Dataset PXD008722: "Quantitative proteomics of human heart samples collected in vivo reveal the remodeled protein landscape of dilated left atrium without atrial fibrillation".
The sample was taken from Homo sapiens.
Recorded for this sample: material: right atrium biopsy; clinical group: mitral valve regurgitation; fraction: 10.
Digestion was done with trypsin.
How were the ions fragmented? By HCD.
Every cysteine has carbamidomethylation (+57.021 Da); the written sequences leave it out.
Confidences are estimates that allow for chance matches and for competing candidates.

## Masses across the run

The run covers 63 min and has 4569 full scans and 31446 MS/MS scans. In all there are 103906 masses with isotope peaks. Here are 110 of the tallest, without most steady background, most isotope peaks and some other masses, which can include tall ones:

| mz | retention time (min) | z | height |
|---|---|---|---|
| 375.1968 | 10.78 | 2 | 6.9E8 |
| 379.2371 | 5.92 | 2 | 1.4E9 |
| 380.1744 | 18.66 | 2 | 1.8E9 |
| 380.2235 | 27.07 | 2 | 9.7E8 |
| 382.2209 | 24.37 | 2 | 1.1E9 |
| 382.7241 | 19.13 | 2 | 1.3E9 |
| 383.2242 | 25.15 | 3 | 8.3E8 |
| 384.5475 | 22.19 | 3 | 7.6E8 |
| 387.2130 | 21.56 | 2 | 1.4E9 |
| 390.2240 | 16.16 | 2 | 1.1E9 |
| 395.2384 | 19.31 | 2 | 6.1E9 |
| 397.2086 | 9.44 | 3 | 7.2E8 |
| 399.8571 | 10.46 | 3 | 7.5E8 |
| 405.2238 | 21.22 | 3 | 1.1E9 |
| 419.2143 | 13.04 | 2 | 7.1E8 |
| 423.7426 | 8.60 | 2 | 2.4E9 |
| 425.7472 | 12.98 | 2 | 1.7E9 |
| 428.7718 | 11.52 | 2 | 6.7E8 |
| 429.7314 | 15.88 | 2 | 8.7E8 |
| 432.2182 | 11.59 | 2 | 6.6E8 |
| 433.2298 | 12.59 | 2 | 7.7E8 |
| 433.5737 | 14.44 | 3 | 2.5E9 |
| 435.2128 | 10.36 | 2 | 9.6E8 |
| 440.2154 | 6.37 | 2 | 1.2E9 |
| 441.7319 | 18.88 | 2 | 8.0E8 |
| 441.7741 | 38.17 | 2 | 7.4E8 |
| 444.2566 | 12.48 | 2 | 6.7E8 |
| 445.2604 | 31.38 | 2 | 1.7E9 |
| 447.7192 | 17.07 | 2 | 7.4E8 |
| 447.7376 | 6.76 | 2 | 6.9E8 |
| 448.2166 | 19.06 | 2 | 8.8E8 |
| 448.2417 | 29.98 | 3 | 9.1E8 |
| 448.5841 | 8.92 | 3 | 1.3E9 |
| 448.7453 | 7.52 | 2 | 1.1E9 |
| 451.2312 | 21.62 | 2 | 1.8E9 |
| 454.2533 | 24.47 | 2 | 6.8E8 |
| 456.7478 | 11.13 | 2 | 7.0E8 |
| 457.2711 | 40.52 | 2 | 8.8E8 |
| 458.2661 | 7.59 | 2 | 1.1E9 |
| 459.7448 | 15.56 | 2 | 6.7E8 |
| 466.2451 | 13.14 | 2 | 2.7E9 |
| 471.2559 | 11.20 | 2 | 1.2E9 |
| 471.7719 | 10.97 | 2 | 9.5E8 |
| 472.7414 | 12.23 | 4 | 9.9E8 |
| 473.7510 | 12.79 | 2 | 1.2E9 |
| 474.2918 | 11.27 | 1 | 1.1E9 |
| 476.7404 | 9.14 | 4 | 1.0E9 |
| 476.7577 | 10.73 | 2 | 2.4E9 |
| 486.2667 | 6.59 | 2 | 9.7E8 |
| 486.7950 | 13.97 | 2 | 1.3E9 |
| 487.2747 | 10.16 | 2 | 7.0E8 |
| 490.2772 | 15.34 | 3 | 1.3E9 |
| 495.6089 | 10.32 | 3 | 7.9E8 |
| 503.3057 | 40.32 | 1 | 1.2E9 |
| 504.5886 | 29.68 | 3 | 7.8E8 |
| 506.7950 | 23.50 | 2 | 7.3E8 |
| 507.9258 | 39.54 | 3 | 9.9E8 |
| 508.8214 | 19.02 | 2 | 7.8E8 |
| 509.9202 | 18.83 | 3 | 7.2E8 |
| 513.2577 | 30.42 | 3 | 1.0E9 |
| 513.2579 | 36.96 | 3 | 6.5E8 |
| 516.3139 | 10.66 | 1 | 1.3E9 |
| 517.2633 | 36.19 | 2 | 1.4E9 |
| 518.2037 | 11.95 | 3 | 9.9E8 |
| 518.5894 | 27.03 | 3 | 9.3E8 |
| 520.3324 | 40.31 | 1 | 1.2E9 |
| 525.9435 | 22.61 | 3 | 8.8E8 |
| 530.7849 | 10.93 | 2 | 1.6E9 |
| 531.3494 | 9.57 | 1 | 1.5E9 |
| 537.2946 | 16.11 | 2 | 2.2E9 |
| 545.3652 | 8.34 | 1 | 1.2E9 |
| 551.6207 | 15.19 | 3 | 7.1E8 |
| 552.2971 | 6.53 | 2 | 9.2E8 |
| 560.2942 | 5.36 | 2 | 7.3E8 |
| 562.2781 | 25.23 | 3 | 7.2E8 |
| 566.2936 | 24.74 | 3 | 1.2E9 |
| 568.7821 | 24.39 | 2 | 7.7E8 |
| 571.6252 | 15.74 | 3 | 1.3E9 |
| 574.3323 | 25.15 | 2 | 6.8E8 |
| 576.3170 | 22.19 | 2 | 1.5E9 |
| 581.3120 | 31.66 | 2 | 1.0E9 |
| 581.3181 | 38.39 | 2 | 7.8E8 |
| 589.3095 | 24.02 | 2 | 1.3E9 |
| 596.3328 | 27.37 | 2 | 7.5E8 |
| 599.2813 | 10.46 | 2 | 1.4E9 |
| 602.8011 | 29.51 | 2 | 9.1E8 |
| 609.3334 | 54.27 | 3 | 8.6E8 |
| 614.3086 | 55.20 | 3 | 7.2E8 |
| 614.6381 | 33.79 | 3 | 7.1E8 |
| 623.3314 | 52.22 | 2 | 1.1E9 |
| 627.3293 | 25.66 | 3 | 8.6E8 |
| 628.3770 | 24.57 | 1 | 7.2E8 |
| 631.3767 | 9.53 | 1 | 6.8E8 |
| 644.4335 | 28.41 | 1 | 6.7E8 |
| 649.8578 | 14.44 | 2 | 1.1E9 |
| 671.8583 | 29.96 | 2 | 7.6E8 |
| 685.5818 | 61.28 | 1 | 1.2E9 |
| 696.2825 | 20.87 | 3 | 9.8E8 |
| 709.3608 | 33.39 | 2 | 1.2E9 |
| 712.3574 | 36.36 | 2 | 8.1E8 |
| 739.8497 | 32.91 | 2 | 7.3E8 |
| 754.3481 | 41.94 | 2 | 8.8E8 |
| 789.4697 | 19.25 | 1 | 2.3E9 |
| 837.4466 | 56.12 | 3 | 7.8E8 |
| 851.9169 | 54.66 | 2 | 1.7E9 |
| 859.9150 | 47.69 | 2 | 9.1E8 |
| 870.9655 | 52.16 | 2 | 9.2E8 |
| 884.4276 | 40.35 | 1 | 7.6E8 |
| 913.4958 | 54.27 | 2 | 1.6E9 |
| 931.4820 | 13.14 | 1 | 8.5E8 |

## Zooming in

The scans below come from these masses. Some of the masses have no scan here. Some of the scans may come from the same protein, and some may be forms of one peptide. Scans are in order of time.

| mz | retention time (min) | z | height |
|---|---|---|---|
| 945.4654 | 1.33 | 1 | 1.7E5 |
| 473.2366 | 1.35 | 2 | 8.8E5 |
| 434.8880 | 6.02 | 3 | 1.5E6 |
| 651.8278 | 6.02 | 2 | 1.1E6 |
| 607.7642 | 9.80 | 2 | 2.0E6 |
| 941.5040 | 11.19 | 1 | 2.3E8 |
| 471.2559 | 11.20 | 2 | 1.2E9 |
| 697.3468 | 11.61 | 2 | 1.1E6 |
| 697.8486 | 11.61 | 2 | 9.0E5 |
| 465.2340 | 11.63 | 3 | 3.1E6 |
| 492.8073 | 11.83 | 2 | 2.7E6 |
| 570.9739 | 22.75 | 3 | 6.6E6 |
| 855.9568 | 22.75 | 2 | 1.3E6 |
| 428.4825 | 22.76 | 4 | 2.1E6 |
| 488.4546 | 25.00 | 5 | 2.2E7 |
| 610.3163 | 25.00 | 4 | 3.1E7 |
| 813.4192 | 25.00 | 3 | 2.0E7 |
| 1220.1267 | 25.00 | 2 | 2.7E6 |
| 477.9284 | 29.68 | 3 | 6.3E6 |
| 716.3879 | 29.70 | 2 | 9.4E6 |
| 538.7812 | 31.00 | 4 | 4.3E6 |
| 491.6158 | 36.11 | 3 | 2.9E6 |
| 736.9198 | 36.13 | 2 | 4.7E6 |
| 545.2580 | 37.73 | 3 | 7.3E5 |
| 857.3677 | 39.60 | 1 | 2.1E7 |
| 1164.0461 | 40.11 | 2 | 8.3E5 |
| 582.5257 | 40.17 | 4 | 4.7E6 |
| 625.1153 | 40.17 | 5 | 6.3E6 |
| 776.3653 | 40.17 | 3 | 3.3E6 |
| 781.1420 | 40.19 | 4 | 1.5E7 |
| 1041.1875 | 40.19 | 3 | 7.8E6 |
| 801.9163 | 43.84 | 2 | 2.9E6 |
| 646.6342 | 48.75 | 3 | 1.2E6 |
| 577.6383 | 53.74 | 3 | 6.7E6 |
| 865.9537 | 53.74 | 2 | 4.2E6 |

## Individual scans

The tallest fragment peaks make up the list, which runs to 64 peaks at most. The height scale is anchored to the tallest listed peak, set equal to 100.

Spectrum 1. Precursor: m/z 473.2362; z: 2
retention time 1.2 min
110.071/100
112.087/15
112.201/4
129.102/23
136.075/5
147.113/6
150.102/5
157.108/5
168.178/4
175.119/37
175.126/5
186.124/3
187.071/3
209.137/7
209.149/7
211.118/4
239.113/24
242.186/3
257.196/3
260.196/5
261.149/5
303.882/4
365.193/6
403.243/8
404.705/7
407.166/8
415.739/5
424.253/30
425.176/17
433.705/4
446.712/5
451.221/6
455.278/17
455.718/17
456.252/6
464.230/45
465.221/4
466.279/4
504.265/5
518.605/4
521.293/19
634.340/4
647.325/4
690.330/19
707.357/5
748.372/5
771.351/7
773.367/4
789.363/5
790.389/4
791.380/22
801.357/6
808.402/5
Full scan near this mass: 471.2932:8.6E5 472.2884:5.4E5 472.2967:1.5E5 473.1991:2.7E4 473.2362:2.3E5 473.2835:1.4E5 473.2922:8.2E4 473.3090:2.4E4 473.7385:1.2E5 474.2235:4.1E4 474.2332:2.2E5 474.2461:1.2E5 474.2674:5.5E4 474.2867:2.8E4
Sequences that fit:
#1 HTADRW[+3.9949]R (good)
Peaks accounted for: {"110.071": "Imm-H", "464.230": "precursor-18^2+", "175.119": "y1", "239.113": "b2", "791.380": "y6-17", "690.330": "y5-17", "521.293": "y3", "425.176": "b4", "112.087": "Imm-R-17", "407.166": "b4-18", "771.351": "b6", "404.705": "y6^2+", "365.193": "y2", "157.108": "y1-18", "707.357": "y5", "808.402": "y6", "504.265": "y3-17", "211.118": "a2", "790.389": "y6-18", "187.071": "internal AD"}

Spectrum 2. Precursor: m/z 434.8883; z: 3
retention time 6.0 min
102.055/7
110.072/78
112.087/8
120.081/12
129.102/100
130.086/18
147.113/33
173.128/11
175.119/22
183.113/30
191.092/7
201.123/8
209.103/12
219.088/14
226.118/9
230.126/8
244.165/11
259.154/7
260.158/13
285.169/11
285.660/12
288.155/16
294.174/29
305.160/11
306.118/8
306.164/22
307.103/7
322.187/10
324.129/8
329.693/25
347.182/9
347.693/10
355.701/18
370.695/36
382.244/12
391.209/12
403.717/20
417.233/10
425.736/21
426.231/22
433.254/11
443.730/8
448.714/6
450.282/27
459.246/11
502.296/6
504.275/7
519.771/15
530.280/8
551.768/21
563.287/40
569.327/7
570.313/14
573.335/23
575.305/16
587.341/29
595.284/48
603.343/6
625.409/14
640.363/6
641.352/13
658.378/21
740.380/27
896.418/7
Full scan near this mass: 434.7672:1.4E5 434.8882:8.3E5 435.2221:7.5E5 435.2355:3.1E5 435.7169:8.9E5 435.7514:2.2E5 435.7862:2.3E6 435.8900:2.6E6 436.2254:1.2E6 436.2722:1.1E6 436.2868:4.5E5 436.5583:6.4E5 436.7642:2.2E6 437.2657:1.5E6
Sequences that fit:
#1 ISSEAHREVM[+15.9949]K (firm)
Peaks accounted for: {"129.102": "y1-18", "110.072": "Imm-H", "595.284": "y10^2+", "563.287": "y10-64^2+", "147.113": "y1", "183.113": "b2-18", "551.768": "y9^2+", "130.086": "y1-17", "288.155": "b3", "519.771": "y9-64^2+", "260.158": "a3", "173.128": "a2", "112.087": "Imm-R-17", "201.123": "b2", "443.730": "y7^2+", "102.055": "Imm-E"}

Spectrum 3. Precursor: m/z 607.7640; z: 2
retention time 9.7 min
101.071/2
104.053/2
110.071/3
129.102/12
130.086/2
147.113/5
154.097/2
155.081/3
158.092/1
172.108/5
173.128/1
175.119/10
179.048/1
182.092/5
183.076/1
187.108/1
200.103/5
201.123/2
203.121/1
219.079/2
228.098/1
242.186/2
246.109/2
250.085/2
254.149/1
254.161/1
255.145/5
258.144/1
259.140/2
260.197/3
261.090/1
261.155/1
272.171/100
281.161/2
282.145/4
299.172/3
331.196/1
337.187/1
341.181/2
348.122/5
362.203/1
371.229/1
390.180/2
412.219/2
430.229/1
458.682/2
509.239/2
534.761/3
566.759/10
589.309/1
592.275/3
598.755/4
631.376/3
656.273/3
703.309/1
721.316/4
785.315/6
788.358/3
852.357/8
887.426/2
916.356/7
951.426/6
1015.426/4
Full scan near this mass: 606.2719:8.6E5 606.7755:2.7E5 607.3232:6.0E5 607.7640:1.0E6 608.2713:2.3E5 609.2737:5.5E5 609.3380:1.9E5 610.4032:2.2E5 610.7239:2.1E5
Sequences that fit:
#1 QAVMEM[+15.9949]M[+15.9949]SQK (firm)
Peaks accounted for: {"129.102": "y1-18", "852.357": "y7-64", "916.356": "y7", "785.315": "y6", "951.426": "y8-64", "147.113": "y1", "200.103": "b2", "172.108": "a2", "182.092": "b2-18", "721.316": "y6-64", "598.755": "precursor-18^2+", "1015.426": "y8", "282.145": "b3-17", "656.273": "y5", "299.172": "b3", "592.275": "y5-64", "130.086": "y1-17", "104.053": "Imm-M", "281.161": "b3-18", "458.682": "y7^2+", "509.239": "y4", "101.071": "a1", "362.203": "y3", "258.144": "y2-17", "183.076": "b2-17"}

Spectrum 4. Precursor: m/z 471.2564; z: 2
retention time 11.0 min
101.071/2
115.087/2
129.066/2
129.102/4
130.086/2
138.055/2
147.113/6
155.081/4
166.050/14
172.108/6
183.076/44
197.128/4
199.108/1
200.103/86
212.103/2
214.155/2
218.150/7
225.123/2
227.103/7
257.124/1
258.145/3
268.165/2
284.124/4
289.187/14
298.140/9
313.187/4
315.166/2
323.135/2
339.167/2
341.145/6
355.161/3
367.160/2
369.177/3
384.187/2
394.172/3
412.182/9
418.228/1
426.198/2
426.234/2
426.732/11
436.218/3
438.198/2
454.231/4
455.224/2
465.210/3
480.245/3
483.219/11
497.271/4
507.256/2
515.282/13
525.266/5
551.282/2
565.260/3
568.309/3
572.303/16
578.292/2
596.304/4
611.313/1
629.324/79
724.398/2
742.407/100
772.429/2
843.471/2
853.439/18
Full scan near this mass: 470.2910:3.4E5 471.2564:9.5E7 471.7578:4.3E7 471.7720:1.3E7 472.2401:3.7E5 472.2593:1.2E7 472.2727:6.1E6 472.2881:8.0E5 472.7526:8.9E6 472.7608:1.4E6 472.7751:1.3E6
Sequences that fit:
#1 AQLGGPEAAK (firm)
Peaks accounted for: {"742.407": "y8", "200.103": "b2", "629.324": "y7", "183.076": "b2-17", "853.439": "y9-17", "572.303": "y6", "289.187": "y3", "515.282": "y5", "426.732": "y9-18^2+", "298.140": "internal PEA", "218.150": "y2", "227.103": "internal PE", "172.108": "a2", "147.113": "y1", "341.145": "internal GGPE", "155.081": "internal GP", "313.187": "b3", "497.271": "y5-18", "129.102": "y1-18", "284.124": "internal GPE", "355.161": "internal GPEA", "258.145": "y5^2+", "369.177": "internal PEAA", "507.256": "b6-17", "724.398": "y8-18", "130.086": "y1-17", "315.166": "y7^2+", "101.071": "Imm-Q", "212.103": "internal GGP", "199.108": "internal PE-28", "418.228": "y4", "611.313": "y7-18"}

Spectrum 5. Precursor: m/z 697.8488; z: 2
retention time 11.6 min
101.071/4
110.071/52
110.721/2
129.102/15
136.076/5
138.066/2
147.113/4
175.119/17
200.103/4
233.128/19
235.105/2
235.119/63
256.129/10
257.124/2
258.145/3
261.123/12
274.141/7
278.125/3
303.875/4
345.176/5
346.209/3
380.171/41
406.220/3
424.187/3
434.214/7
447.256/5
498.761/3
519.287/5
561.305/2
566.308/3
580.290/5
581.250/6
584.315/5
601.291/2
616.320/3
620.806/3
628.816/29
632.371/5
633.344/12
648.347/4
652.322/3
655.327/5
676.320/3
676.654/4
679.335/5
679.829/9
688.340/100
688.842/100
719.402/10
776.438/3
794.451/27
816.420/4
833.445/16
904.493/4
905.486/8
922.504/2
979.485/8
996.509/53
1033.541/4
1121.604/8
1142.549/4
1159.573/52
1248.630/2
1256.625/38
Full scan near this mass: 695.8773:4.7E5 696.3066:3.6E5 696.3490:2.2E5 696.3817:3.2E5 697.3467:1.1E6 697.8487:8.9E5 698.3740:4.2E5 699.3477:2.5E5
Sequences that fit:
#1 HPYYNSISKER via the M+1 peak (firm)
Peaks accounted for: {"688.842": "precursor-18^2+ M+1", "688.340": "precursor-18^2+", "235.119": "b2", "996.509": "y8", "110.071": "Imm-H", "1159.573": "y9", "380.171": "b3-18", "1256.625": "y10", "628.816": "y10^2+", "233.128": "internal PY-28", "175.119": "y1", "833.445": "y7", "261.123": "internal PY", "719.402": "y6", "979.485": "y8-17", "519.287": "y4", "580.290": "y9^2+", "632.371": "y5", "136.076": "Imm-Y", "345.176": "internal SKE", "816.420": "y7-17", "1142.549": "y9-17", "424.187": "internal PYY", "498.761": "y8^2+", "258.145": "internal KE", "601.291": "b10-18^2+"}

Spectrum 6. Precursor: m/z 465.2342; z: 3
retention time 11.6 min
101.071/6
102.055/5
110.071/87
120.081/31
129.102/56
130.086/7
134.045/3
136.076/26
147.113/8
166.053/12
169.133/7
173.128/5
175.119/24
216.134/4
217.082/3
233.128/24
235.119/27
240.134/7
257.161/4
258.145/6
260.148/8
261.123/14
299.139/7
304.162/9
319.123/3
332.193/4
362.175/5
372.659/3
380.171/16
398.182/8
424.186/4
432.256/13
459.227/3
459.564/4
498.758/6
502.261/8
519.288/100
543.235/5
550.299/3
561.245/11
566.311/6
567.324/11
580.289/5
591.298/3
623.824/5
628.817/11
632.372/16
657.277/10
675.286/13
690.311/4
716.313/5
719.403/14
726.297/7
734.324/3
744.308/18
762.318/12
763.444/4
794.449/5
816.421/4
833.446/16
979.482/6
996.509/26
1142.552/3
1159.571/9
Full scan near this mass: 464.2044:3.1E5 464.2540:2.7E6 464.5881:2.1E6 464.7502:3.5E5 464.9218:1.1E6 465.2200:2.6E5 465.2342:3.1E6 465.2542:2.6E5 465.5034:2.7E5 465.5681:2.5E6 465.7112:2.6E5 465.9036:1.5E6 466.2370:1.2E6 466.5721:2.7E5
Sequences that fit:
#1 HPYYNSISKER (firm)
Peaks accounted for: {"519.288": "y4", "110.071": "Imm-H", "235.119": "b2", "996.509": "y8", "136.076": "Imm-Y", "233.128": "internal PY-28", "175.119": "y1", "744.308": "b6-18", "380.171": "b3-18", "632.372": "y5", "833.446": "y7", "719.403": "y6", "261.123": "internal PY", "432.256": "y3", "675.286": "b5", "762.318": "b6", "628.817": "y10^2+", "561.245": "b4", "657.277": "b5-18", "1159.571": "y9", "304.162": "y2", "260.148": "y4^2+", "502.261": "y4-17", "398.182": "b3", "240.134": "internal KE-18", "979.482": "y8-17", "258.145": "internal KE", "498.758": "y8^2+", "580.289": "y9^2+", "102.055": "Imm-E", "543.235": "b4-18", "816.421": "y7-17", "424.186": "internal PYY", "459.564": "precursor-18^3+ M+1", "216.134": "internal SK", "459.227": "precursor-18^3+", "372.659": "b6-18^2+", "734.324": "a6", "1142.552": "y9-17"}

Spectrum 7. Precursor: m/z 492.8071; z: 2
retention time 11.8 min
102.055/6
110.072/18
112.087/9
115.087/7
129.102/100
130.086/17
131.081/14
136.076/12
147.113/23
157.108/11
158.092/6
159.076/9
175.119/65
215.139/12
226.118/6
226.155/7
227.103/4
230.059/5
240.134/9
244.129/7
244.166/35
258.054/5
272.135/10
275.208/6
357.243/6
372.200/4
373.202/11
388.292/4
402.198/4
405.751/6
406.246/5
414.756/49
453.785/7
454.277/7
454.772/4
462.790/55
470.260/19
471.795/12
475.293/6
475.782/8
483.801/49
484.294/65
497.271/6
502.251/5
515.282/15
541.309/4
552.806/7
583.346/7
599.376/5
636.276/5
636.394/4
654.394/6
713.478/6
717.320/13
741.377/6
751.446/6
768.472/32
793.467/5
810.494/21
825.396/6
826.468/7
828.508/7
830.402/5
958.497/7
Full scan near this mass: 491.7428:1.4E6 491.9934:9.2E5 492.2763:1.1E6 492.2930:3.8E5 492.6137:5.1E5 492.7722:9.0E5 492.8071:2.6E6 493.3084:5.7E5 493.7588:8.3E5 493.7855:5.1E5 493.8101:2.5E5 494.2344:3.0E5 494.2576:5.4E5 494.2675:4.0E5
Sequences that fit:
#1 RDLGVIRR (good)
Peaks accounted for: {"484.294": "precursor-17^2+", "175.119": "y1", "414.756": "y7^2+", "483.801": "precursor-18^2+", "810.494": "b7", "157.108": "y1-18", "272.135": "b2", "112.087": "Imm-R-17", "828.508": "y7", "158.092": "y1-17", "405.751": "b7^2+", "654.394": "b6", "713.478": "y6", "357.243": "y6^2+", "406.246": "y7-17^2+", "793.467": "b7-17", "541.309": "b5"}

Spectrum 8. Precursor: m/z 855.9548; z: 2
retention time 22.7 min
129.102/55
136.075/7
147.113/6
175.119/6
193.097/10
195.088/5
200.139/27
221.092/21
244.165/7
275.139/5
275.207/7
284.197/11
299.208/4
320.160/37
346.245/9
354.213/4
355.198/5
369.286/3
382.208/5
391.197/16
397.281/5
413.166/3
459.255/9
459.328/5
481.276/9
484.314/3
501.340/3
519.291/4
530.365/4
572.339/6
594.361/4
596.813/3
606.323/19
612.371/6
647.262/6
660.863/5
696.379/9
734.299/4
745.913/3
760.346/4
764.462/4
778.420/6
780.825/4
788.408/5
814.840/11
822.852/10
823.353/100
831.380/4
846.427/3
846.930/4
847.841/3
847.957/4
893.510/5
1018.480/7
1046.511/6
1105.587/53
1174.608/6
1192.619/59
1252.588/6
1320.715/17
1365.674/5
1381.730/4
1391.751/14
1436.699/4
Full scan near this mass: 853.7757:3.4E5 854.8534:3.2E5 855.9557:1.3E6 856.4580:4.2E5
Sequences that fit:
#1 GYVAKSPDEAYAIAKK (firm)
Peaks accounted for: {"1192.619": "y11", "129.102": "y1-18", "1105.587": "y10", "320.160": "b3", "200.139": "internal AK", "221.092": "b2", "606.323": "b6", "1320.715": "y12", "391.197": "b4", "1391.751": "y13", "193.097": "a2", "346.245": "y3", "696.379": "y13^2+", "1018.480": "b10", "136.075": "Imm-Y", "275.207": "y2", "1174.608": "y11-18", "147.113": "y1", "1252.588": "b12", "647.262": "internal PDEAYA", "459.328": "y4", "893.510": "y8", "660.863": "y12^2+", "1365.674": "b13", "764.462": "y7", "530.365": "y5", "1436.699": "b14", "519.291": "b5", "299.208": "internal VAK", "596.813": "y11^2+", "745.913": "y14^2+", "413.166": "internal PDEA"}

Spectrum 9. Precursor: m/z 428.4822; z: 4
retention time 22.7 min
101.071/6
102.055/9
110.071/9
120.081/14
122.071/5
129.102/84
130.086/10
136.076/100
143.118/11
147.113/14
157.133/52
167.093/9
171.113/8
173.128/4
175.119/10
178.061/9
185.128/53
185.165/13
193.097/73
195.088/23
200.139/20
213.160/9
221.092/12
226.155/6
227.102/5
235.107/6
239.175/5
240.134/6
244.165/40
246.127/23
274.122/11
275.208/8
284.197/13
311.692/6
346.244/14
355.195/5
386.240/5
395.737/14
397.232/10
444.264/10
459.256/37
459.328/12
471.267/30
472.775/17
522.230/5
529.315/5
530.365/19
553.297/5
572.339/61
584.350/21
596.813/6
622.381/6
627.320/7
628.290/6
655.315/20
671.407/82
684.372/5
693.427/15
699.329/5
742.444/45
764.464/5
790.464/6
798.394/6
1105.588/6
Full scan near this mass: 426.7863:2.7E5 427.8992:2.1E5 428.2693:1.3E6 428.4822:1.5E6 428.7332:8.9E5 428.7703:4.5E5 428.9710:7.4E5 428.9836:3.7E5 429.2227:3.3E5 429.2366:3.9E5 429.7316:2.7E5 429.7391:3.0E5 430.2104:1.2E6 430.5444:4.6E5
The same neutral mass as scan 8, in a different charge state and at about the same time. Shared peaks include scan 8's y1, y2, y3, y4, y5, y7, y10 and y11^2+.
Sequences that fit:
#1 GYVAKSPDEAYAIAKK (firm)
Peaks accounted for: {"136.076": "Imm-Y", "129.102": "y1-18", "193.097": "a2", "530.365": "y5", "693.427": "y6", "147.113": "y1", "346.244": "y3", "459.328": "y4", "221.092": "b2", "130.086": "y1-17", "102.055": "Imm-E", "275.208": "y2", "596.813": "y11^2+", "1105.588": "y10", "386.240": "internal VAKS", "764.464": "y7", "553.297": "y10^2+"}

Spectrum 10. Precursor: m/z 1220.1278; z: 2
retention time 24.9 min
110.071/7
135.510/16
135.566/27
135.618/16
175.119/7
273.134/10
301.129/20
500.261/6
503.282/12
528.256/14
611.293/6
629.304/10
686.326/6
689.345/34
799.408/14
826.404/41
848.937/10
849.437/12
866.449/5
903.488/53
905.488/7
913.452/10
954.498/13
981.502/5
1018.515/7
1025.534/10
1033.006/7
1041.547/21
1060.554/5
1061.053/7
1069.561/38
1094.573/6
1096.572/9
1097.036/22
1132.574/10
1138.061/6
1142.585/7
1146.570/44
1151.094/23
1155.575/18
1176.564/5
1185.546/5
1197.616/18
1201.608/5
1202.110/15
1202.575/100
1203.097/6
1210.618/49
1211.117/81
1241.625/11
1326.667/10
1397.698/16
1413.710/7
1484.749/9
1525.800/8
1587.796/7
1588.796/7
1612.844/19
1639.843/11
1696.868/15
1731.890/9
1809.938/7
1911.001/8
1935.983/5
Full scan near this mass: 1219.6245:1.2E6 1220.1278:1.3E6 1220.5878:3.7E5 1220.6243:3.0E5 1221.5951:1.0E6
Sequences that fit:
#1 HYGGLTGLNKAETAAKHGEEQVK via the M+1 peak (firm)
Peaks accounted for: {"1211.117": "precursor-17^2+", "1210.618": "precursor-18^2+", "1146.570": "b22^2+", "826.404": "y7", "1069.561": "y21^2+", "689.345": "y6", "1151.094": "y22^2+", "1097.036": "b21^2+", "1041.547": "b10", "301.129": "b2", "1612.844": "b16", "1197.616": "y11", "1397.698": "y13", "799.408": "b8", "528.256": "b5", "954.498": "y8", "503.282": "y4", "1241.625": "b12", "1639.843": "y15", "1326.667": "y12", "913.452": "b9", "1025.534": "y9", "629.304": "b6", "273.134": "a2", "1731.890": "b17-18", "1096.572": "y10", "1484.749": "b15", "1525.800": "y14", "1911.001": "y18", "1061.053": "y21-17^2+", "1413.710": "b14", "1809.938": "y17", "110.071": "Imm-H", "1142.585": "y22-17^2+", "1033.006": "b20^2+", "1138.061": "b22-17^2+", "1094.573": "b11-18", "500.261": "a5", "611.293": "b6-18", "686.326": "b7", "866.449": "b17-18^2+", "1060.554": "y21-18^2+"}

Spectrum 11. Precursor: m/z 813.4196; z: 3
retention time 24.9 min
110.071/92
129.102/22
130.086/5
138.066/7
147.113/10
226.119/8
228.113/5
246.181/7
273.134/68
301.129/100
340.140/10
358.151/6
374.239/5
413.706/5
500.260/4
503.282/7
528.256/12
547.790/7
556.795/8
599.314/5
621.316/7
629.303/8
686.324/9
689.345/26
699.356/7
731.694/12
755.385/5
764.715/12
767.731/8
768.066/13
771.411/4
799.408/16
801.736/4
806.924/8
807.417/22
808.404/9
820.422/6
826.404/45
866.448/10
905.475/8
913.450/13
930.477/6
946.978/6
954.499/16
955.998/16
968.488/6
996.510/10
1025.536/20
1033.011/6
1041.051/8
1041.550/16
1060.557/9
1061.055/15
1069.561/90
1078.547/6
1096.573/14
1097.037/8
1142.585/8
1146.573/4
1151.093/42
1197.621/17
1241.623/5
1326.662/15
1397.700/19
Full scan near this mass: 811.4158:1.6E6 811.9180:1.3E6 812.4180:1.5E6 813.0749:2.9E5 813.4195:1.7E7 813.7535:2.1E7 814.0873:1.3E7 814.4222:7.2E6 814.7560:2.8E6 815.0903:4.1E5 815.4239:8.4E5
Sequences that fit:
#1 HYGGLTGLNKAETAAKHGEEQVK (firm)
Peaks accounted for: {"301.129": "b2", "110.071": "Imm-H", "1069.561": "y21^2+", "273.134": "a2", "826.404": "y7", "1151.093": "y22^2+", "689.345": "y6", "807.417": "precursor-18^3+", "129.102": "y1-18", "1025.536": "y9", "1397.700": "y13", "1197.621": "y11", "954.499": "y8", "799.408": "b8", "1041.550": "b10", "955.998": "y18^2+", "1326.662": "y12", "1061.055": "y21-17^2+", "1096.573": "y10", "913.450": "b9", "768.066": "y22^3+ M+1", "528.256": "b5", "147.113": "y1", "340.140": "b3-18", "866.448": "b17-18^2+", "686.324": "b7", "1060.557": "y21-18^2+", "1142.585": "y22-17^2+", "556.795": "b11^2+", "905.475": "y17^2+", "767.731": "y22^3+", "629.303": "b6", "1041.051": "y20^2+", "1097.037": "b21^2+", "806.924": "b16^2+", "621.316": "b12^2+", "246.181": "y2", "547.790": "b11-18^2+", "699.356": "y13^2+", "503.282": "y4", "820.422": "y15^2+", "968.488": "b19^2+", "358.151": "b3", "1033.011": "b20^2+", "413.706": "y7^2+", "374.239": "y3", "599.314": "y11^2+", "130.086": "y1-17", "1241.623": "b12", "1146.573": "b22^2+", "771.411": "a8", "500.260": "a5"}

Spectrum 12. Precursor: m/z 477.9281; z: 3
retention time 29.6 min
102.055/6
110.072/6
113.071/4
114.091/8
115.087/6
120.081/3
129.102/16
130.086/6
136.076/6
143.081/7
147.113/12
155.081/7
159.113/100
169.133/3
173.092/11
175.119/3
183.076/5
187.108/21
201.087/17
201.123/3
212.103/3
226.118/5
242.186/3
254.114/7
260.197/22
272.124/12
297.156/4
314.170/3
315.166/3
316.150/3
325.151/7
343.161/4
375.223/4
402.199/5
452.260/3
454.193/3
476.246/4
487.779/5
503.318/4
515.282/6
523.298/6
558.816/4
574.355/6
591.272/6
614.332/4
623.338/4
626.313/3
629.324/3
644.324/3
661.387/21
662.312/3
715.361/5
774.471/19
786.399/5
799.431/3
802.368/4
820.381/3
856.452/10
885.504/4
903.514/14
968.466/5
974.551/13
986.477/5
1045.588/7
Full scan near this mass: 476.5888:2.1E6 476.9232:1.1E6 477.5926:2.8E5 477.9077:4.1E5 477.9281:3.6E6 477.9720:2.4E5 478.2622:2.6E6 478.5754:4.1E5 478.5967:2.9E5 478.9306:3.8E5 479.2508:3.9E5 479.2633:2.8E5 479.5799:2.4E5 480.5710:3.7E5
Sequences that fit:
#1 SVEAAAELSAKDLK (firm)
Peaks accounted for: {"159.113": "a2", "260.197": "y2", "661.387": "y6", "187.108": "b2", "774.471": "y7", "201.087": "internal EA", "129.102": "y1-18", "903.514": "y8", "974.551": "y9", "147.113": "y1", "272.124": "internal EAA", "173.092": "internal EA-28", "1045.588": "y10", "143.081": "internal AA", "254.114": "internal EAA-18", "523.298": "y10^2+", "574.355": "y5", "130.086": "y1-17", "102.055": "Imm-E", "115.087": "internal AA-28", "183.076": "internal EA-18", "487.779": "y9^2+", "402.199": "internal SAKD", "343.161": "internal EAAA", "614.332": "y12-18^2+", "623.338": "y12^2+", "558.816": "y11^2+", "503.318": "y4", "885.504": "y8-18", "375.223": "y3", "314.170": "internal AEL", "316.150": "b3", "201.123": "internal LS", "315.166": "internal AKD", "452.260": "y8^2+", "242.186": "y2-18"}

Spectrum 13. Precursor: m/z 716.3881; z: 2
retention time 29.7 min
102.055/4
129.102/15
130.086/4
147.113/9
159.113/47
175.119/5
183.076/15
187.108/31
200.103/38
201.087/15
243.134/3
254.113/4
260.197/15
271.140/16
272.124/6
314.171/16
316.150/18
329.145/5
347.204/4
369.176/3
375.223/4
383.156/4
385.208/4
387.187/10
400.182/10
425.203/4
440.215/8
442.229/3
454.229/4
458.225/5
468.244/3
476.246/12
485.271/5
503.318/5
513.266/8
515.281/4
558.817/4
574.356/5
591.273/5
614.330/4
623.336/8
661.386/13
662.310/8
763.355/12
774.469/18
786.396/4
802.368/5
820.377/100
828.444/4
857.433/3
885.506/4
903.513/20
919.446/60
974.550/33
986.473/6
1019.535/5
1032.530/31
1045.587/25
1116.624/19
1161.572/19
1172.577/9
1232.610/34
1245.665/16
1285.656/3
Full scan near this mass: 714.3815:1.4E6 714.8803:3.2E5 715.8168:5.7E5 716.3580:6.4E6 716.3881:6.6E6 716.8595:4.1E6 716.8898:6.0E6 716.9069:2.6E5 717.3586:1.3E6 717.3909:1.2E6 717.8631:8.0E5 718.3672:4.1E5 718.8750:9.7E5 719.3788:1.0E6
Same neutral mass as scan 12, at another charge and at about the same time. Shared peaks include scan 12's y5, y6, y7, y8, y9, y10, y11^2+ and y12^2+.
Sequences that fit:
#1 SVEAAAELSAKDLK (firm)
Peaks accounted for: {"159.113": "a2", "974.550": "y9", "187.108": "b2", "1045.587": "y10", "903.513": "y8", "1116.624": "y11", "316.150": "b3", "774.469": "y7", "314.171": "internal AEL", "1245.665": "y12", "129.102": "y1-18", "260.197": "y2", "183.076": "internal EA-18", "201.087": "internal EA", "661.386": "y6", "387.187": "b4", "147.113": "y1", "1172.577": "b12", "623.336": "y12^2+", "440.215": "b5-18", "272.124": "internal EAA", "458.225": "b5", "574.356": "y5", "503.318": "y4", "614.330": "y12-18^2+", "254.113": "internal EAA-18", "102.055": "Imm-E", "385.208": "internal AAEL", "558.817": "y11^2+", "885.506": "y8-18", "375.223": "y3", "130.086": "y1-17", "1285.656": "b13", "243.134": "internal EL", "369.176": "b4-18"}

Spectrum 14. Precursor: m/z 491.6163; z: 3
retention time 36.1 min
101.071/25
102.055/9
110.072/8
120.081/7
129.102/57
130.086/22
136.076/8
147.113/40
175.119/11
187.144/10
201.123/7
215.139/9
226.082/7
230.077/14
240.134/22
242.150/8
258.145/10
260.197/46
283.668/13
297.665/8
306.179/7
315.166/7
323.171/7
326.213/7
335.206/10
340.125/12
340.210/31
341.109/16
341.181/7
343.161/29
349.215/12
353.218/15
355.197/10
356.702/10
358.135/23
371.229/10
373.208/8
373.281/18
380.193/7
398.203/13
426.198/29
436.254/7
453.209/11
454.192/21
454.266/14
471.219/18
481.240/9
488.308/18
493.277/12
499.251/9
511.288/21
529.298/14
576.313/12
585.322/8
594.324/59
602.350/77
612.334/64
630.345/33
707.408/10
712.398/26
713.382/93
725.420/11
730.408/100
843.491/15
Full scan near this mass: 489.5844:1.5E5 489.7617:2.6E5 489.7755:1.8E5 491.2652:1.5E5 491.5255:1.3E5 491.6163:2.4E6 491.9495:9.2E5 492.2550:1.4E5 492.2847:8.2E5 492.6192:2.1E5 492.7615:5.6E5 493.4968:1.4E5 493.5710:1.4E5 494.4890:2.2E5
Sequences that fit:
#1 EKLTGTIQNDILK (firm)
Peaks accounted for: {"730.408": "y6", "713.382": "y6-17", "602.350": "y5", "612.334": "b6-18", "129.102": "y1-18", "260.197": "y2", "147.113": "y1", "630.345": "b6", "343.161": "internal NDI", "712.398": "y6-18", "101.071": "Imm-Q", "358.135": "internal QND", "130.086": "y1-17", "240.134": "b2-18", "511.288": "b5-18", "373.281": "y3", "471.219": "internal IQND", "488.308": "y4", "843.491": "y7", "353.218": "b3-18", "230.077": "internal ND", "454.266": "b4-18", "529.298": "b5", "725.420": "b7-18", "187.144": "y3^2+", "258.145": "b2", "371.229": "b3", "356.702": "y6-18^2+", "102.055": "a1", "215.139": "internal LT", "373.208": "internal LTGT", "242.150": "internal IQ", "585.322": "y5-17"}

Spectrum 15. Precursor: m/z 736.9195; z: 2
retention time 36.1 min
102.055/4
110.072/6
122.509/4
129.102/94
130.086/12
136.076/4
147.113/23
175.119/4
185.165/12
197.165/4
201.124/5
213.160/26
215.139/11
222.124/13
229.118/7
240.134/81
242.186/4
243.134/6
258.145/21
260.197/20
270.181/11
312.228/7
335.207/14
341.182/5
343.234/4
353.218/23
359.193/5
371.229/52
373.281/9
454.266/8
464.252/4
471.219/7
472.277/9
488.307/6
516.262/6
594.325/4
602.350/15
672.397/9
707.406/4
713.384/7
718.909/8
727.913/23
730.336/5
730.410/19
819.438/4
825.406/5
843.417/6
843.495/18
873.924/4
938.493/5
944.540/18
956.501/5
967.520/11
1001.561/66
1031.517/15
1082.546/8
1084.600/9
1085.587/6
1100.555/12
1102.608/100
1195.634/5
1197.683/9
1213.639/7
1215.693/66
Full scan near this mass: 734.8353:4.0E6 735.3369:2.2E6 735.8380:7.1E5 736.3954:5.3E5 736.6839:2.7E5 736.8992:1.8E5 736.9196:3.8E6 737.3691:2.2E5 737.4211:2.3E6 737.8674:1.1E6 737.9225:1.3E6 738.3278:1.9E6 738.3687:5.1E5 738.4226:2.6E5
The same neutral mass as scan 14, at another charge and at about the same time. Recurring here: that scan's b3, y1, y2, y3, y4, y5, y6 and y7.
Sequences that fit:
#1 EKLTGTIQNDILK (firm)
Peaks accounted for: {"1102.608": "y10", "129.102": "y1-18", "240.134": "b2-18", "1001.561": "y9", "1215.693": "y11", "371.229": "b3", "353.218": "b3-18", "727.913": "precursor-18^2+", "147.113": "y1", "258.145": "b2", "260.197": "y2", "730.410": "y6", "944.540": "y8", "843.495": "y7", "602.350": "y5", "130.086": "y1-17", "1100.555": "b10", "967.520": "b9-18", "215.139": "internal LT", "1084.600": "y10-18", "373.281": "y3", "1197.683": "y11-18", "472.277": "b4", "672.397": "y12^2+", "454.266": "b4-18", "1082.546": "b10-18", "713.384": "y6-17", "1213.639": "b11", "229.118": "internal DI", "471.219": "internal IQND", "1085.587": "y10-17", "488.307": "y4", "1195.634": "b11-18", "201.124": "internal DI-28", "343.234": "a3", "102.055": "a1", "242.186": "y2-18"}

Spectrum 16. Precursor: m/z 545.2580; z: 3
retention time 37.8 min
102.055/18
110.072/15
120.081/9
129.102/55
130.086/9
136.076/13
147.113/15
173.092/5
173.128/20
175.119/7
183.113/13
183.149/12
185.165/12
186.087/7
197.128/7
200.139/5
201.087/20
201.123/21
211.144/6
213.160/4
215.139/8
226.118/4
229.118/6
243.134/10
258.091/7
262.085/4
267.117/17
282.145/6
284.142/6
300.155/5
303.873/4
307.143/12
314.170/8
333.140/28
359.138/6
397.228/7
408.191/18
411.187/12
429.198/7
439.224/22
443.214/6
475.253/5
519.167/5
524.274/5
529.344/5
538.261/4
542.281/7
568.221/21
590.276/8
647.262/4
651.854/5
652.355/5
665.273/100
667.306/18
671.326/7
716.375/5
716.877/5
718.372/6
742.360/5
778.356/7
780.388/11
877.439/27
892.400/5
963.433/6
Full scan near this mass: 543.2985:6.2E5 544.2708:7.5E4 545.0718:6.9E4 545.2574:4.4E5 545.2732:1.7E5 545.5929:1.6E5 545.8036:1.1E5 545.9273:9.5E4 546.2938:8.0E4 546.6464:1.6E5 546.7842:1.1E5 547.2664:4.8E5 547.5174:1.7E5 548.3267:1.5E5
Sequences that fit:
#1 EVAELEANLPCTCK (firm)
Peaks accounted for: {"665.273": "y5", "129.102": "y1-18", "333.140": "y5^2+", "201.123": "a2", "568.221": "y4", "201.087": "internal AE", "102.055": "a1", "408.191": "y3", "147.113": "y1", "411.187": "b4-18", "183.149": "internal LP-28", "307.143": "y2", "243.134": "internal EL", "130.086": "y1-17", "314.170": "internal AEL", "215.139": "internal EL-28", "542.281": "b5", "671.326": "b6", "258.091": "internal PC", "429.198": "b4", "778.356": "y6", "186.087": "internal AN", "211.144": "internal LP", "282.145": "b3-18", "963.433": "y8", "229.118": "b2", "443.214": "internal AELE", "359.138": "internal PCT", "892.400": "y7", "519.167": "internal PCTC", "173.092": "internal AE-28", "300.155": "b3", "742.360": "b7", "524.274": "b5-18", "647.262": "y5-18", "262.085": "internal CT"}

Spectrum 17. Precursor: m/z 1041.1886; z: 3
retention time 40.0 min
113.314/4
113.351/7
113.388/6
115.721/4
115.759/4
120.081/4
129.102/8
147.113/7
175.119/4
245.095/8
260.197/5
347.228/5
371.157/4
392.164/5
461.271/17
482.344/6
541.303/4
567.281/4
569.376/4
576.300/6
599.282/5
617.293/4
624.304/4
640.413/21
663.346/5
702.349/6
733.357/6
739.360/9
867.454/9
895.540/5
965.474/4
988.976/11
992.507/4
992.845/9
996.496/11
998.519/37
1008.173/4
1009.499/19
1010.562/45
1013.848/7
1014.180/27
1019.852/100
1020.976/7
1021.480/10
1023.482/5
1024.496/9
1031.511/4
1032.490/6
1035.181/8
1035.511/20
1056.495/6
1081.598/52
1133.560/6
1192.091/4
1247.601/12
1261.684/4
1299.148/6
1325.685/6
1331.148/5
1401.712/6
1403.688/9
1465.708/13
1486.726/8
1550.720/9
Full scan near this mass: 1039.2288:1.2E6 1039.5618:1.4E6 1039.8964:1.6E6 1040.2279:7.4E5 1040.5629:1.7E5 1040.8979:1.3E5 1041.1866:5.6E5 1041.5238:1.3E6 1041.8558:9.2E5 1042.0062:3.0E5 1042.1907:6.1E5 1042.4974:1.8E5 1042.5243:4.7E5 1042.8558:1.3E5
Sequences that fit:
#1 RVIISAPSADAPM[+15.9949]FVM[+15.9949]GVNHEKYDNSLK (firm)
Peaks accounted for: {"1019.852": "precursor-64^3+", "1081.598": "b11", "1010.562": "b10", "640.413": "b6", "1035.511": "precursor-17^3+", "461.271": "y4", "1247.601": "y10", "996.496": "y8", "988.976": "y17-64^2+", "1021.480": "y17^2+ M+1", "739.360": "y6", "867.454": "y7", "1403.688": "y12", "1550.720": "y13", "1024.496": "y18-64^2+", "1035.181": "precursor-18^3+", "245.095": "internal PM[+15.9949]", "1486.726": "y13-64", "129.102": "y1-18", "1020.976": "y17^2+", "147.113": "y1", "1325.685": "b13", "1133.560": "y9", "576.300": "y5", "1056.495": "y18^2+", "482.344": "b4", "702.349": "y12^2+", "347.228": "y3", "392.164": "internal PM[+15.9949]F", "663.346": "b13^2+", "1331.148": "b24^2+", "260.197": "y2", "895.540": "b9", "569.376": "b5", "624.304": "y10^2+", "371.157": "internal PSAD", "567.281": "y9^2+", "120.081": "b2-17^2+", "541.303": "b11^2+", "1261.684": "b13-64", "1192.091": "b22^2+"}

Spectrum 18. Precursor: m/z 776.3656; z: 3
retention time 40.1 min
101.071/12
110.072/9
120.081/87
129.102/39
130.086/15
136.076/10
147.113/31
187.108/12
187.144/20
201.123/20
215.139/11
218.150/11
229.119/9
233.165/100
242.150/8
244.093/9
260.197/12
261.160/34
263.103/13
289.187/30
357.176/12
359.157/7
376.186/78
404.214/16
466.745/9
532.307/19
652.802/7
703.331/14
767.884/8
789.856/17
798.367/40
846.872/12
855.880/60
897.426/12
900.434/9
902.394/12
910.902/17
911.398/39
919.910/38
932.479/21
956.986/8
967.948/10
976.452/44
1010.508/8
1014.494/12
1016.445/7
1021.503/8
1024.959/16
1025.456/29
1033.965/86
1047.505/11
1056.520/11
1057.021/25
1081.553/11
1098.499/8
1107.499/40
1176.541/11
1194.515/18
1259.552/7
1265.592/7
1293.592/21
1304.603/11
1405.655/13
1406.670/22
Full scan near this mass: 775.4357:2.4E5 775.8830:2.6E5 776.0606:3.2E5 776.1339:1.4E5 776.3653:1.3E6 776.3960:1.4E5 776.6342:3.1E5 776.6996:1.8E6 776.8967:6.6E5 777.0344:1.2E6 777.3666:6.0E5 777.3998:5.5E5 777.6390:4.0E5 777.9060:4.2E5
Sequences that fit:
#1 IFDLQDW[+3.9949]TQEDERDKDAAK (good)
Peaks accounted for: {"233.165": "a2", "120.081": "Imm-F", "1033.965": "y17^2+", "376.186": "b3", "855.880": "y14^2+", "976.452": "y16^2+", "798.367": "y13^2+", "1107.499": "y18^2+", "911.398": "y15-17^2+", "129.102": "y1-18", "919.910": "y15^2+", "261.160": "b2", "147.113": "y1", "289.187": "y3", "1025.456": "y17-17^2+", "932.479": "y8", "201.123": "y2-17", "532.307": "y5", "789.856": "y13-17^2+", "910.902": "y15-18^2+", "404.214": "y4", "1024.959": "y17-18^2+", "130.086": "y1-17", "703.331": "y12^2+", "263.103": "internal FD", "1405.655": "y12", "357.176": "internal DLQ", "846.872": "y14-18^2+", "101.071": "Imm-Q", "218.150": "y2", "1047.505": "y9", "1304.603": "y11", "1176.541": "y10", "229.119": "internal DL", "244.093": "internal QD", "466.745": "y8^2+", "242.150": "internal LQ", "1098.499": "y18-18^2+", "652.802": "y11^2+", "359.157": "internal TQE"}

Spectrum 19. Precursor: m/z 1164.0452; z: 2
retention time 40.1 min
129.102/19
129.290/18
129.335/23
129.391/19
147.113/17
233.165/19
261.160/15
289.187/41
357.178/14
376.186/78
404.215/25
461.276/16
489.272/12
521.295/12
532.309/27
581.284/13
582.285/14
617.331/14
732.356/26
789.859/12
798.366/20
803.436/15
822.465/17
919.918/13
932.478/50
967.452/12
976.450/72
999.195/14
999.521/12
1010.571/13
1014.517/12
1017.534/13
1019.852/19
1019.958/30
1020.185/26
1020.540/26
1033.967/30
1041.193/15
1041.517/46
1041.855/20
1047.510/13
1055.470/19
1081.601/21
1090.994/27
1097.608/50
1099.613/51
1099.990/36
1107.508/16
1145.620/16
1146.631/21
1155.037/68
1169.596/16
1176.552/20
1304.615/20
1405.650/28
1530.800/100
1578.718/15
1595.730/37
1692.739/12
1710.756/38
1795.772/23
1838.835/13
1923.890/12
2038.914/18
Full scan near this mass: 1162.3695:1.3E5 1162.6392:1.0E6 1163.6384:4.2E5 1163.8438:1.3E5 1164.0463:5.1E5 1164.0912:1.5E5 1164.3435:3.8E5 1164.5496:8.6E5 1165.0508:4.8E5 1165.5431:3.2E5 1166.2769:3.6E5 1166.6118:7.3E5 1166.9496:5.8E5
The same neutral mass as scan 18, in a different charge state and at about the same time. Shared peaks include scan 18's y10, y11, y12, y13^2+, y15^2+, y16^2+, y17^2+ and y18^2+.
Sequences that fit:
#1 IFDLQDW[+3.9949]TQEDERDKDAAK (good)
Peaks accounted for: {"376.186": "b3", "976.450": "y16^2+", "1155.037": "precursor-18^2+", "932.478": "y8", "289.187": "y3", "1710.756": "y14", "1595.730": "y13", "1033.967": "y17^2+", "1019.958": "b16^2+", "1405.650": "y12", "1090.994": "b18^2+", "532.309": "y5", "732.356": "b6", "404.215": "y4", "1795.772": "b14", "1176.552": "y10", "1304.615": "y11", "798.366": "y13^2+", "233.165": "a2", "1055.470": "b17^2+", "129.102": "y1-18", "2038.914": "b16", "147.113": "y1", "1107.508": "y18^2+", "461.276": "a4", "261.160": "b2", "803.436": "y7", "1578.718": "y13-17", "617.331": "b5", "357.178": "internal DLQ", "1047.510": "y9", "919.918": "y15^2+", "1838.835": "y15", "967.452": "y16-18^2+", "489.272": "b4", "1692.739": "y14-18", "1923.890": "b15", "789.859": "y13-17^2+"}

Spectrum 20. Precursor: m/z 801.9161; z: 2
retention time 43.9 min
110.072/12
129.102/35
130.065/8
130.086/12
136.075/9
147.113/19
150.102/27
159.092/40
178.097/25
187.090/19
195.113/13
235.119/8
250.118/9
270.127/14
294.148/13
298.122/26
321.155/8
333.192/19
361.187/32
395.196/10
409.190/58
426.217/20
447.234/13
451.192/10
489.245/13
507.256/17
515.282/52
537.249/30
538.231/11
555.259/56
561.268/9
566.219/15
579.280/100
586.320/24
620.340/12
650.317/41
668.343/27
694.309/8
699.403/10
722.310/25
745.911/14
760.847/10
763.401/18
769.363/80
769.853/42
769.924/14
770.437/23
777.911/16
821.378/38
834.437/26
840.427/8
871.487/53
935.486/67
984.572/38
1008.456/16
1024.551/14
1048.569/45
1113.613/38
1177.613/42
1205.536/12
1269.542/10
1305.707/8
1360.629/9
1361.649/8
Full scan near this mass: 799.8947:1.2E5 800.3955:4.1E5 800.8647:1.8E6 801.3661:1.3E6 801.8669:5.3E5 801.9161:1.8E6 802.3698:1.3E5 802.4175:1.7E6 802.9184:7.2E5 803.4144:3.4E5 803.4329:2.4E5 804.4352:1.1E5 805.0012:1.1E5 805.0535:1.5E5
Sequences that fit: not identified

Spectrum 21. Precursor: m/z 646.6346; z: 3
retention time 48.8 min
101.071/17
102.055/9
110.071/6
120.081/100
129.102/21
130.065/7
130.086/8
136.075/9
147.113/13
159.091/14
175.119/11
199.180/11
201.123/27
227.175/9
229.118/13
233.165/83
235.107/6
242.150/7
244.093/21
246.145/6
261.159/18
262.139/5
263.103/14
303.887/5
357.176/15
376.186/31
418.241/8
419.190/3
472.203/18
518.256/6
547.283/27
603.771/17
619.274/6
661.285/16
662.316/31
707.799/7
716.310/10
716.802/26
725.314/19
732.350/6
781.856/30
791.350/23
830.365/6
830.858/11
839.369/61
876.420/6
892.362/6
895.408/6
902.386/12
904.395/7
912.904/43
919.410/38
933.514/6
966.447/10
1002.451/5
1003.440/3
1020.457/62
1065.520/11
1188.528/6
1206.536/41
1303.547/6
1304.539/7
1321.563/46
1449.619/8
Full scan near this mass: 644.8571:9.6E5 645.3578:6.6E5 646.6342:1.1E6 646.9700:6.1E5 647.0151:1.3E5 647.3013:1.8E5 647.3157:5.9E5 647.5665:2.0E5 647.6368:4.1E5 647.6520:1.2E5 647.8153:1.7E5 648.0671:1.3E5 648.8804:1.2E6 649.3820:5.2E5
Against scan 18, this peptide measures about 389.19 Da lighter. Shared peaks include scan 18's b2, b3 and y1. Moved by the same mass, divided by the ion's charge: scan 18's y13^2+ to 603.771 (y9^2+ here), y14^2+ to 661.285 (y10^2+ here), y15^2+ to 725.314 (y11^2+ here), y16^2+ to 781.856 (y12^2+ here), y17^2+ to 839.369 (y13^2+ here).
Sequences that fit:
#1 IFDLQDWTQEDERDK (firm)
Peaks accounted for: {"120.081": "Imm-F", "233.165": "a2", "1020.457": "y8", "839.369": "y13^2+", "1321.563": "y10", "912.904": "y14^2+", "1206.536": "y9", "919.410": "y7", "662.316": "y5", "376.186": "b3", "781.856": "y12^2+", "201.123": "internal DL-28", "547.283": "y4", "716.802": "y11-17^2+", "791.350": "y6", "244.093": "internal QD", "129.102": "y1-18", "725.314": "y11^2+", "472.203": "internal DLQD", "261.159": "b2", "101.071": "Imm-Q", "603.771": "y9^2+", "661.285": "y10^2+", "357.176": "internal DLQ", "159.091": "Imm-W", "263.103": "internal FD", "147.113": "y1", "229.118": "internal DL", "902.386": "y7-17", "830.858": "y13-17^2+", "716.310": "y11-18^2+", "102.055": "Imm-E", "130.086": "y1-17", "418.241": "y3", "1449.619": "y11", "242.150": "internal LQ", "1304.539": "y10-17", "904.395": "y14-17^2+", "235.107": "internal FD-28", "830.365": "b13-17^2+", "1188.528": "y9-18", "1303.547": "y10-18", "732.350": "b6", "262.139": "y2", "1002.451": "b8-17", "1003.440": "y8-17"}

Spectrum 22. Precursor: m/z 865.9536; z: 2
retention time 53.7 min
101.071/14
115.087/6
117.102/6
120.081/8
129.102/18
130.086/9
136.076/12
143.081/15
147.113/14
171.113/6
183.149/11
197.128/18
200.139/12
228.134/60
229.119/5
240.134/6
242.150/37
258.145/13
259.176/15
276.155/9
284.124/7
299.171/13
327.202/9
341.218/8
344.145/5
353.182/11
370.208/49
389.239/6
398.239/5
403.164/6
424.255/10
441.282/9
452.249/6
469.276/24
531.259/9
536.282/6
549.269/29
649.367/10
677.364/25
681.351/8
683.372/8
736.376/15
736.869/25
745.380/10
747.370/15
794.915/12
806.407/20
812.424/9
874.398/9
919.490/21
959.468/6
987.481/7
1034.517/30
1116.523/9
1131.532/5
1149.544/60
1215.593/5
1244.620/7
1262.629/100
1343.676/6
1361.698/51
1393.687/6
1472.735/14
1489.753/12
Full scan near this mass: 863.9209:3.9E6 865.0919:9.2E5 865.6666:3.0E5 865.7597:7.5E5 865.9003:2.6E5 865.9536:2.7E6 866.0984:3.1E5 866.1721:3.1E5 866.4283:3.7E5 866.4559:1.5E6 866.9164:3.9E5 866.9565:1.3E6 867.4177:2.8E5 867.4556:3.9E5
Sequences that fit:
#1 AAVQVLDDIEKCLEK (firm)
Peaks accounted for: {"1262.629": "y10", "228.134": "internal VQ", "1149.544": "y9", "1361.698": "y11", "370.208": "b4", "242.150": "b3", "1034.517": "y8", "549.269": "y4", "677.364": "y5", "736.869": "y12-17^2+", "469.276": "b5", "919.490": "y7", "806.407": "y6", "129.102": "y1-18", "143.081": "b2", "736.376": "y12-18^2+", "101.071": "Imm-Q", "1472.735": "y12-17", "147.113": "y1", "258.145": "y2-18", "299.171": "internal AVQ", "794.915": "y13^2+", "200.139": "internal VQ-28", "1489.753": "y12", "353.182": "b4-17", "745.380": "y12^2+", "276.155": "y2", "327.202": "internal VQV", "441.282": "a5", "130.086": "y1-17", "531.259": "y4-18", "341.218": "internal QVL", "681.351": "y11^2+", "1244.620": "y10-18", "452.249": "b5-17", "115.087": "a2", "389.239": "y3", "1343.676": "y11-18", "171.113": "internal AV", "403.164": "internal CLE", "344.145": "internal LDD", "1131.532": "y9-18", "398.239": "internal AVQV", "229.119": "internal LD"}
Likely also present: HGLEVIYM[+15.9949]IEPIDEYCVQQLK (3+, m/z 865.09): b5 536.282, b6 649.367, b7 812.424, b8 959.468

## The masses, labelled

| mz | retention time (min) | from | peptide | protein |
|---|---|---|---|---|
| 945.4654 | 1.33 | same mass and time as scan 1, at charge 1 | HTADRW[+3.9949]R | HSPB1 |
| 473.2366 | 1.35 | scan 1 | HTADRW[+3.9949]R | HSPB1 |
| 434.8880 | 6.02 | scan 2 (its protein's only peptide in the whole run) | ISSEAHREVM[+15.9949]K | PEPD (rests on one peptide) |
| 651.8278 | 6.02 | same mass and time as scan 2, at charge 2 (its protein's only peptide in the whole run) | ISSEAHREVM[+15.9949]K | PEPD (rests on one peptide) |
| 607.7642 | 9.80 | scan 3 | QAVMEM[+15.9949]M[+15.9949]SQK | PFDN5 |
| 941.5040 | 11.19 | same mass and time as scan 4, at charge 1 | AQLGGPEAAK | HSPB1 |
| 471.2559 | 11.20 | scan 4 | AQLGGPEAAK | HSPB1 |
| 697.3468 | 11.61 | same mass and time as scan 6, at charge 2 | HPYYNSISKER | PGAM2 |
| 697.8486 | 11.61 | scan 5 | HPYYNSISKER via the M+1 peak | PGAM2 |
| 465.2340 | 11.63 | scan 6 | HPYYNSISKER | PGAM2 |
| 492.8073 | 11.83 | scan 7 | RDLGVIRR | LYRM4 |
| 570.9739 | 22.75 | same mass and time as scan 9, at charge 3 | GYVAKSPDEAYAIAKK | SUCLA2 |
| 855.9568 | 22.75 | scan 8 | GYVAKSPDEAYAIAKK | SUCLA2 |
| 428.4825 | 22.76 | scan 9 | GYVAKSPDEAYAIAKK | SUCLA2 |
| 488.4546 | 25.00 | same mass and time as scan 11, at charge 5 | HYGGLTGLNKAETAAKHGEEQVK | PGAM2 |
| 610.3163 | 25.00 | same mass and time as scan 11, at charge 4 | HYGGLTGLNKAETAAKHGEEQVK | PGAM2 |
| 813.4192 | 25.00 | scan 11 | HYGGLTGLNKAETAAKHGEEQVK | PGAM2 |
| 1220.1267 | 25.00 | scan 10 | HYGGLTGLNKAETAAKHGEEQVK via the M+1 peak | PGAM2 |
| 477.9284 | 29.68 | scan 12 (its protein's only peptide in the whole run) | SVEAAAELSAKDLK | PTMS (rests on one peptide) |
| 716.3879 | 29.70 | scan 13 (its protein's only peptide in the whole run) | SVEAAAELSAKDLK | PTMS (rests on one peptide) |
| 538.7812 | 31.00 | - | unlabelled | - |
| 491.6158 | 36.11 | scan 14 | EKLTGTIQNDILK | MMUT |
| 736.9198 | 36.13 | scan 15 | EKLTGTIQNDILK | MMUT |
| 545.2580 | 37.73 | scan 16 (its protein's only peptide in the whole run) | EVAELEANLPCTCK | UBE2F (rests on one peptide) |
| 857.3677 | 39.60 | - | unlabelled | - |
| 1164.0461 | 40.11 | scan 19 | IFDLQDW[+3.9949]TQEDERDKDAAK | SUCLA2 |
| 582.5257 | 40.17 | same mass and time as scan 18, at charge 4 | IFDLQDW[+3.9949]TQEDERDKDAAK | SUCLA2 |
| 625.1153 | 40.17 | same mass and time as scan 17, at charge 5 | RVIISAPSADAPM[+15.9949]FVM[+15.9949]GVNHEKYDNSLK | GAPDH |
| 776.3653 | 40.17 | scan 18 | IFDLQDW[+3.9949]TQEDERDKDAAK | SUCLA2 |
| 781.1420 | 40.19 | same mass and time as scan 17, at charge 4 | RVIISAPSADAPM[+15.9949]FVM[+15.9949]GVNHEKYDNSLK | GAPDH |
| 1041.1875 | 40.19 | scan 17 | RVIISAPSADAPM[+15.9949]FVM[+15.9949]GVNHEKYDNSLK | GAPDH |
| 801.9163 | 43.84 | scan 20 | unlabelled | - |
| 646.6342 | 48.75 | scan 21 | IFDLQDWTQEDERDK | SUCLA2 |
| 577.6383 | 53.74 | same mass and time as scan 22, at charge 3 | AAVQVLDDIEKCLEK | MMUT |
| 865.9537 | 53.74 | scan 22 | AAVQVLDDIEKCLEK | MMUT |

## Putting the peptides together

- Scans 1 and 4: 2 peptides of Heat shock protein beta-1 (HSPB1, P04792). These scans cover residues 90-96 and 189-198 of its 205 residues.
- Scans 5, 6, 10 and 11: 2 peptides of Phosphoglycerate mutase 2 (PGAM2, P15259). These scans cover residues 91-113 and 130-140 of its 253 residues.
- Scans 8, 9, 18, 19 and 21: 3 peptides of Succinate--CoA ligase [ADP-forming] subunit beta, mitochondrial (SUCLA2, Q9P2R7). These scans cover residues 74-89 and 288-306 of its 463 residues.
- Scans 14, 15 and 22: 2 peptides of Methylmalonyl-CoA mutase, mitochondrial (MMUT, P22033). These scans cover residues 211-223 and 731-745 of its 750 residues.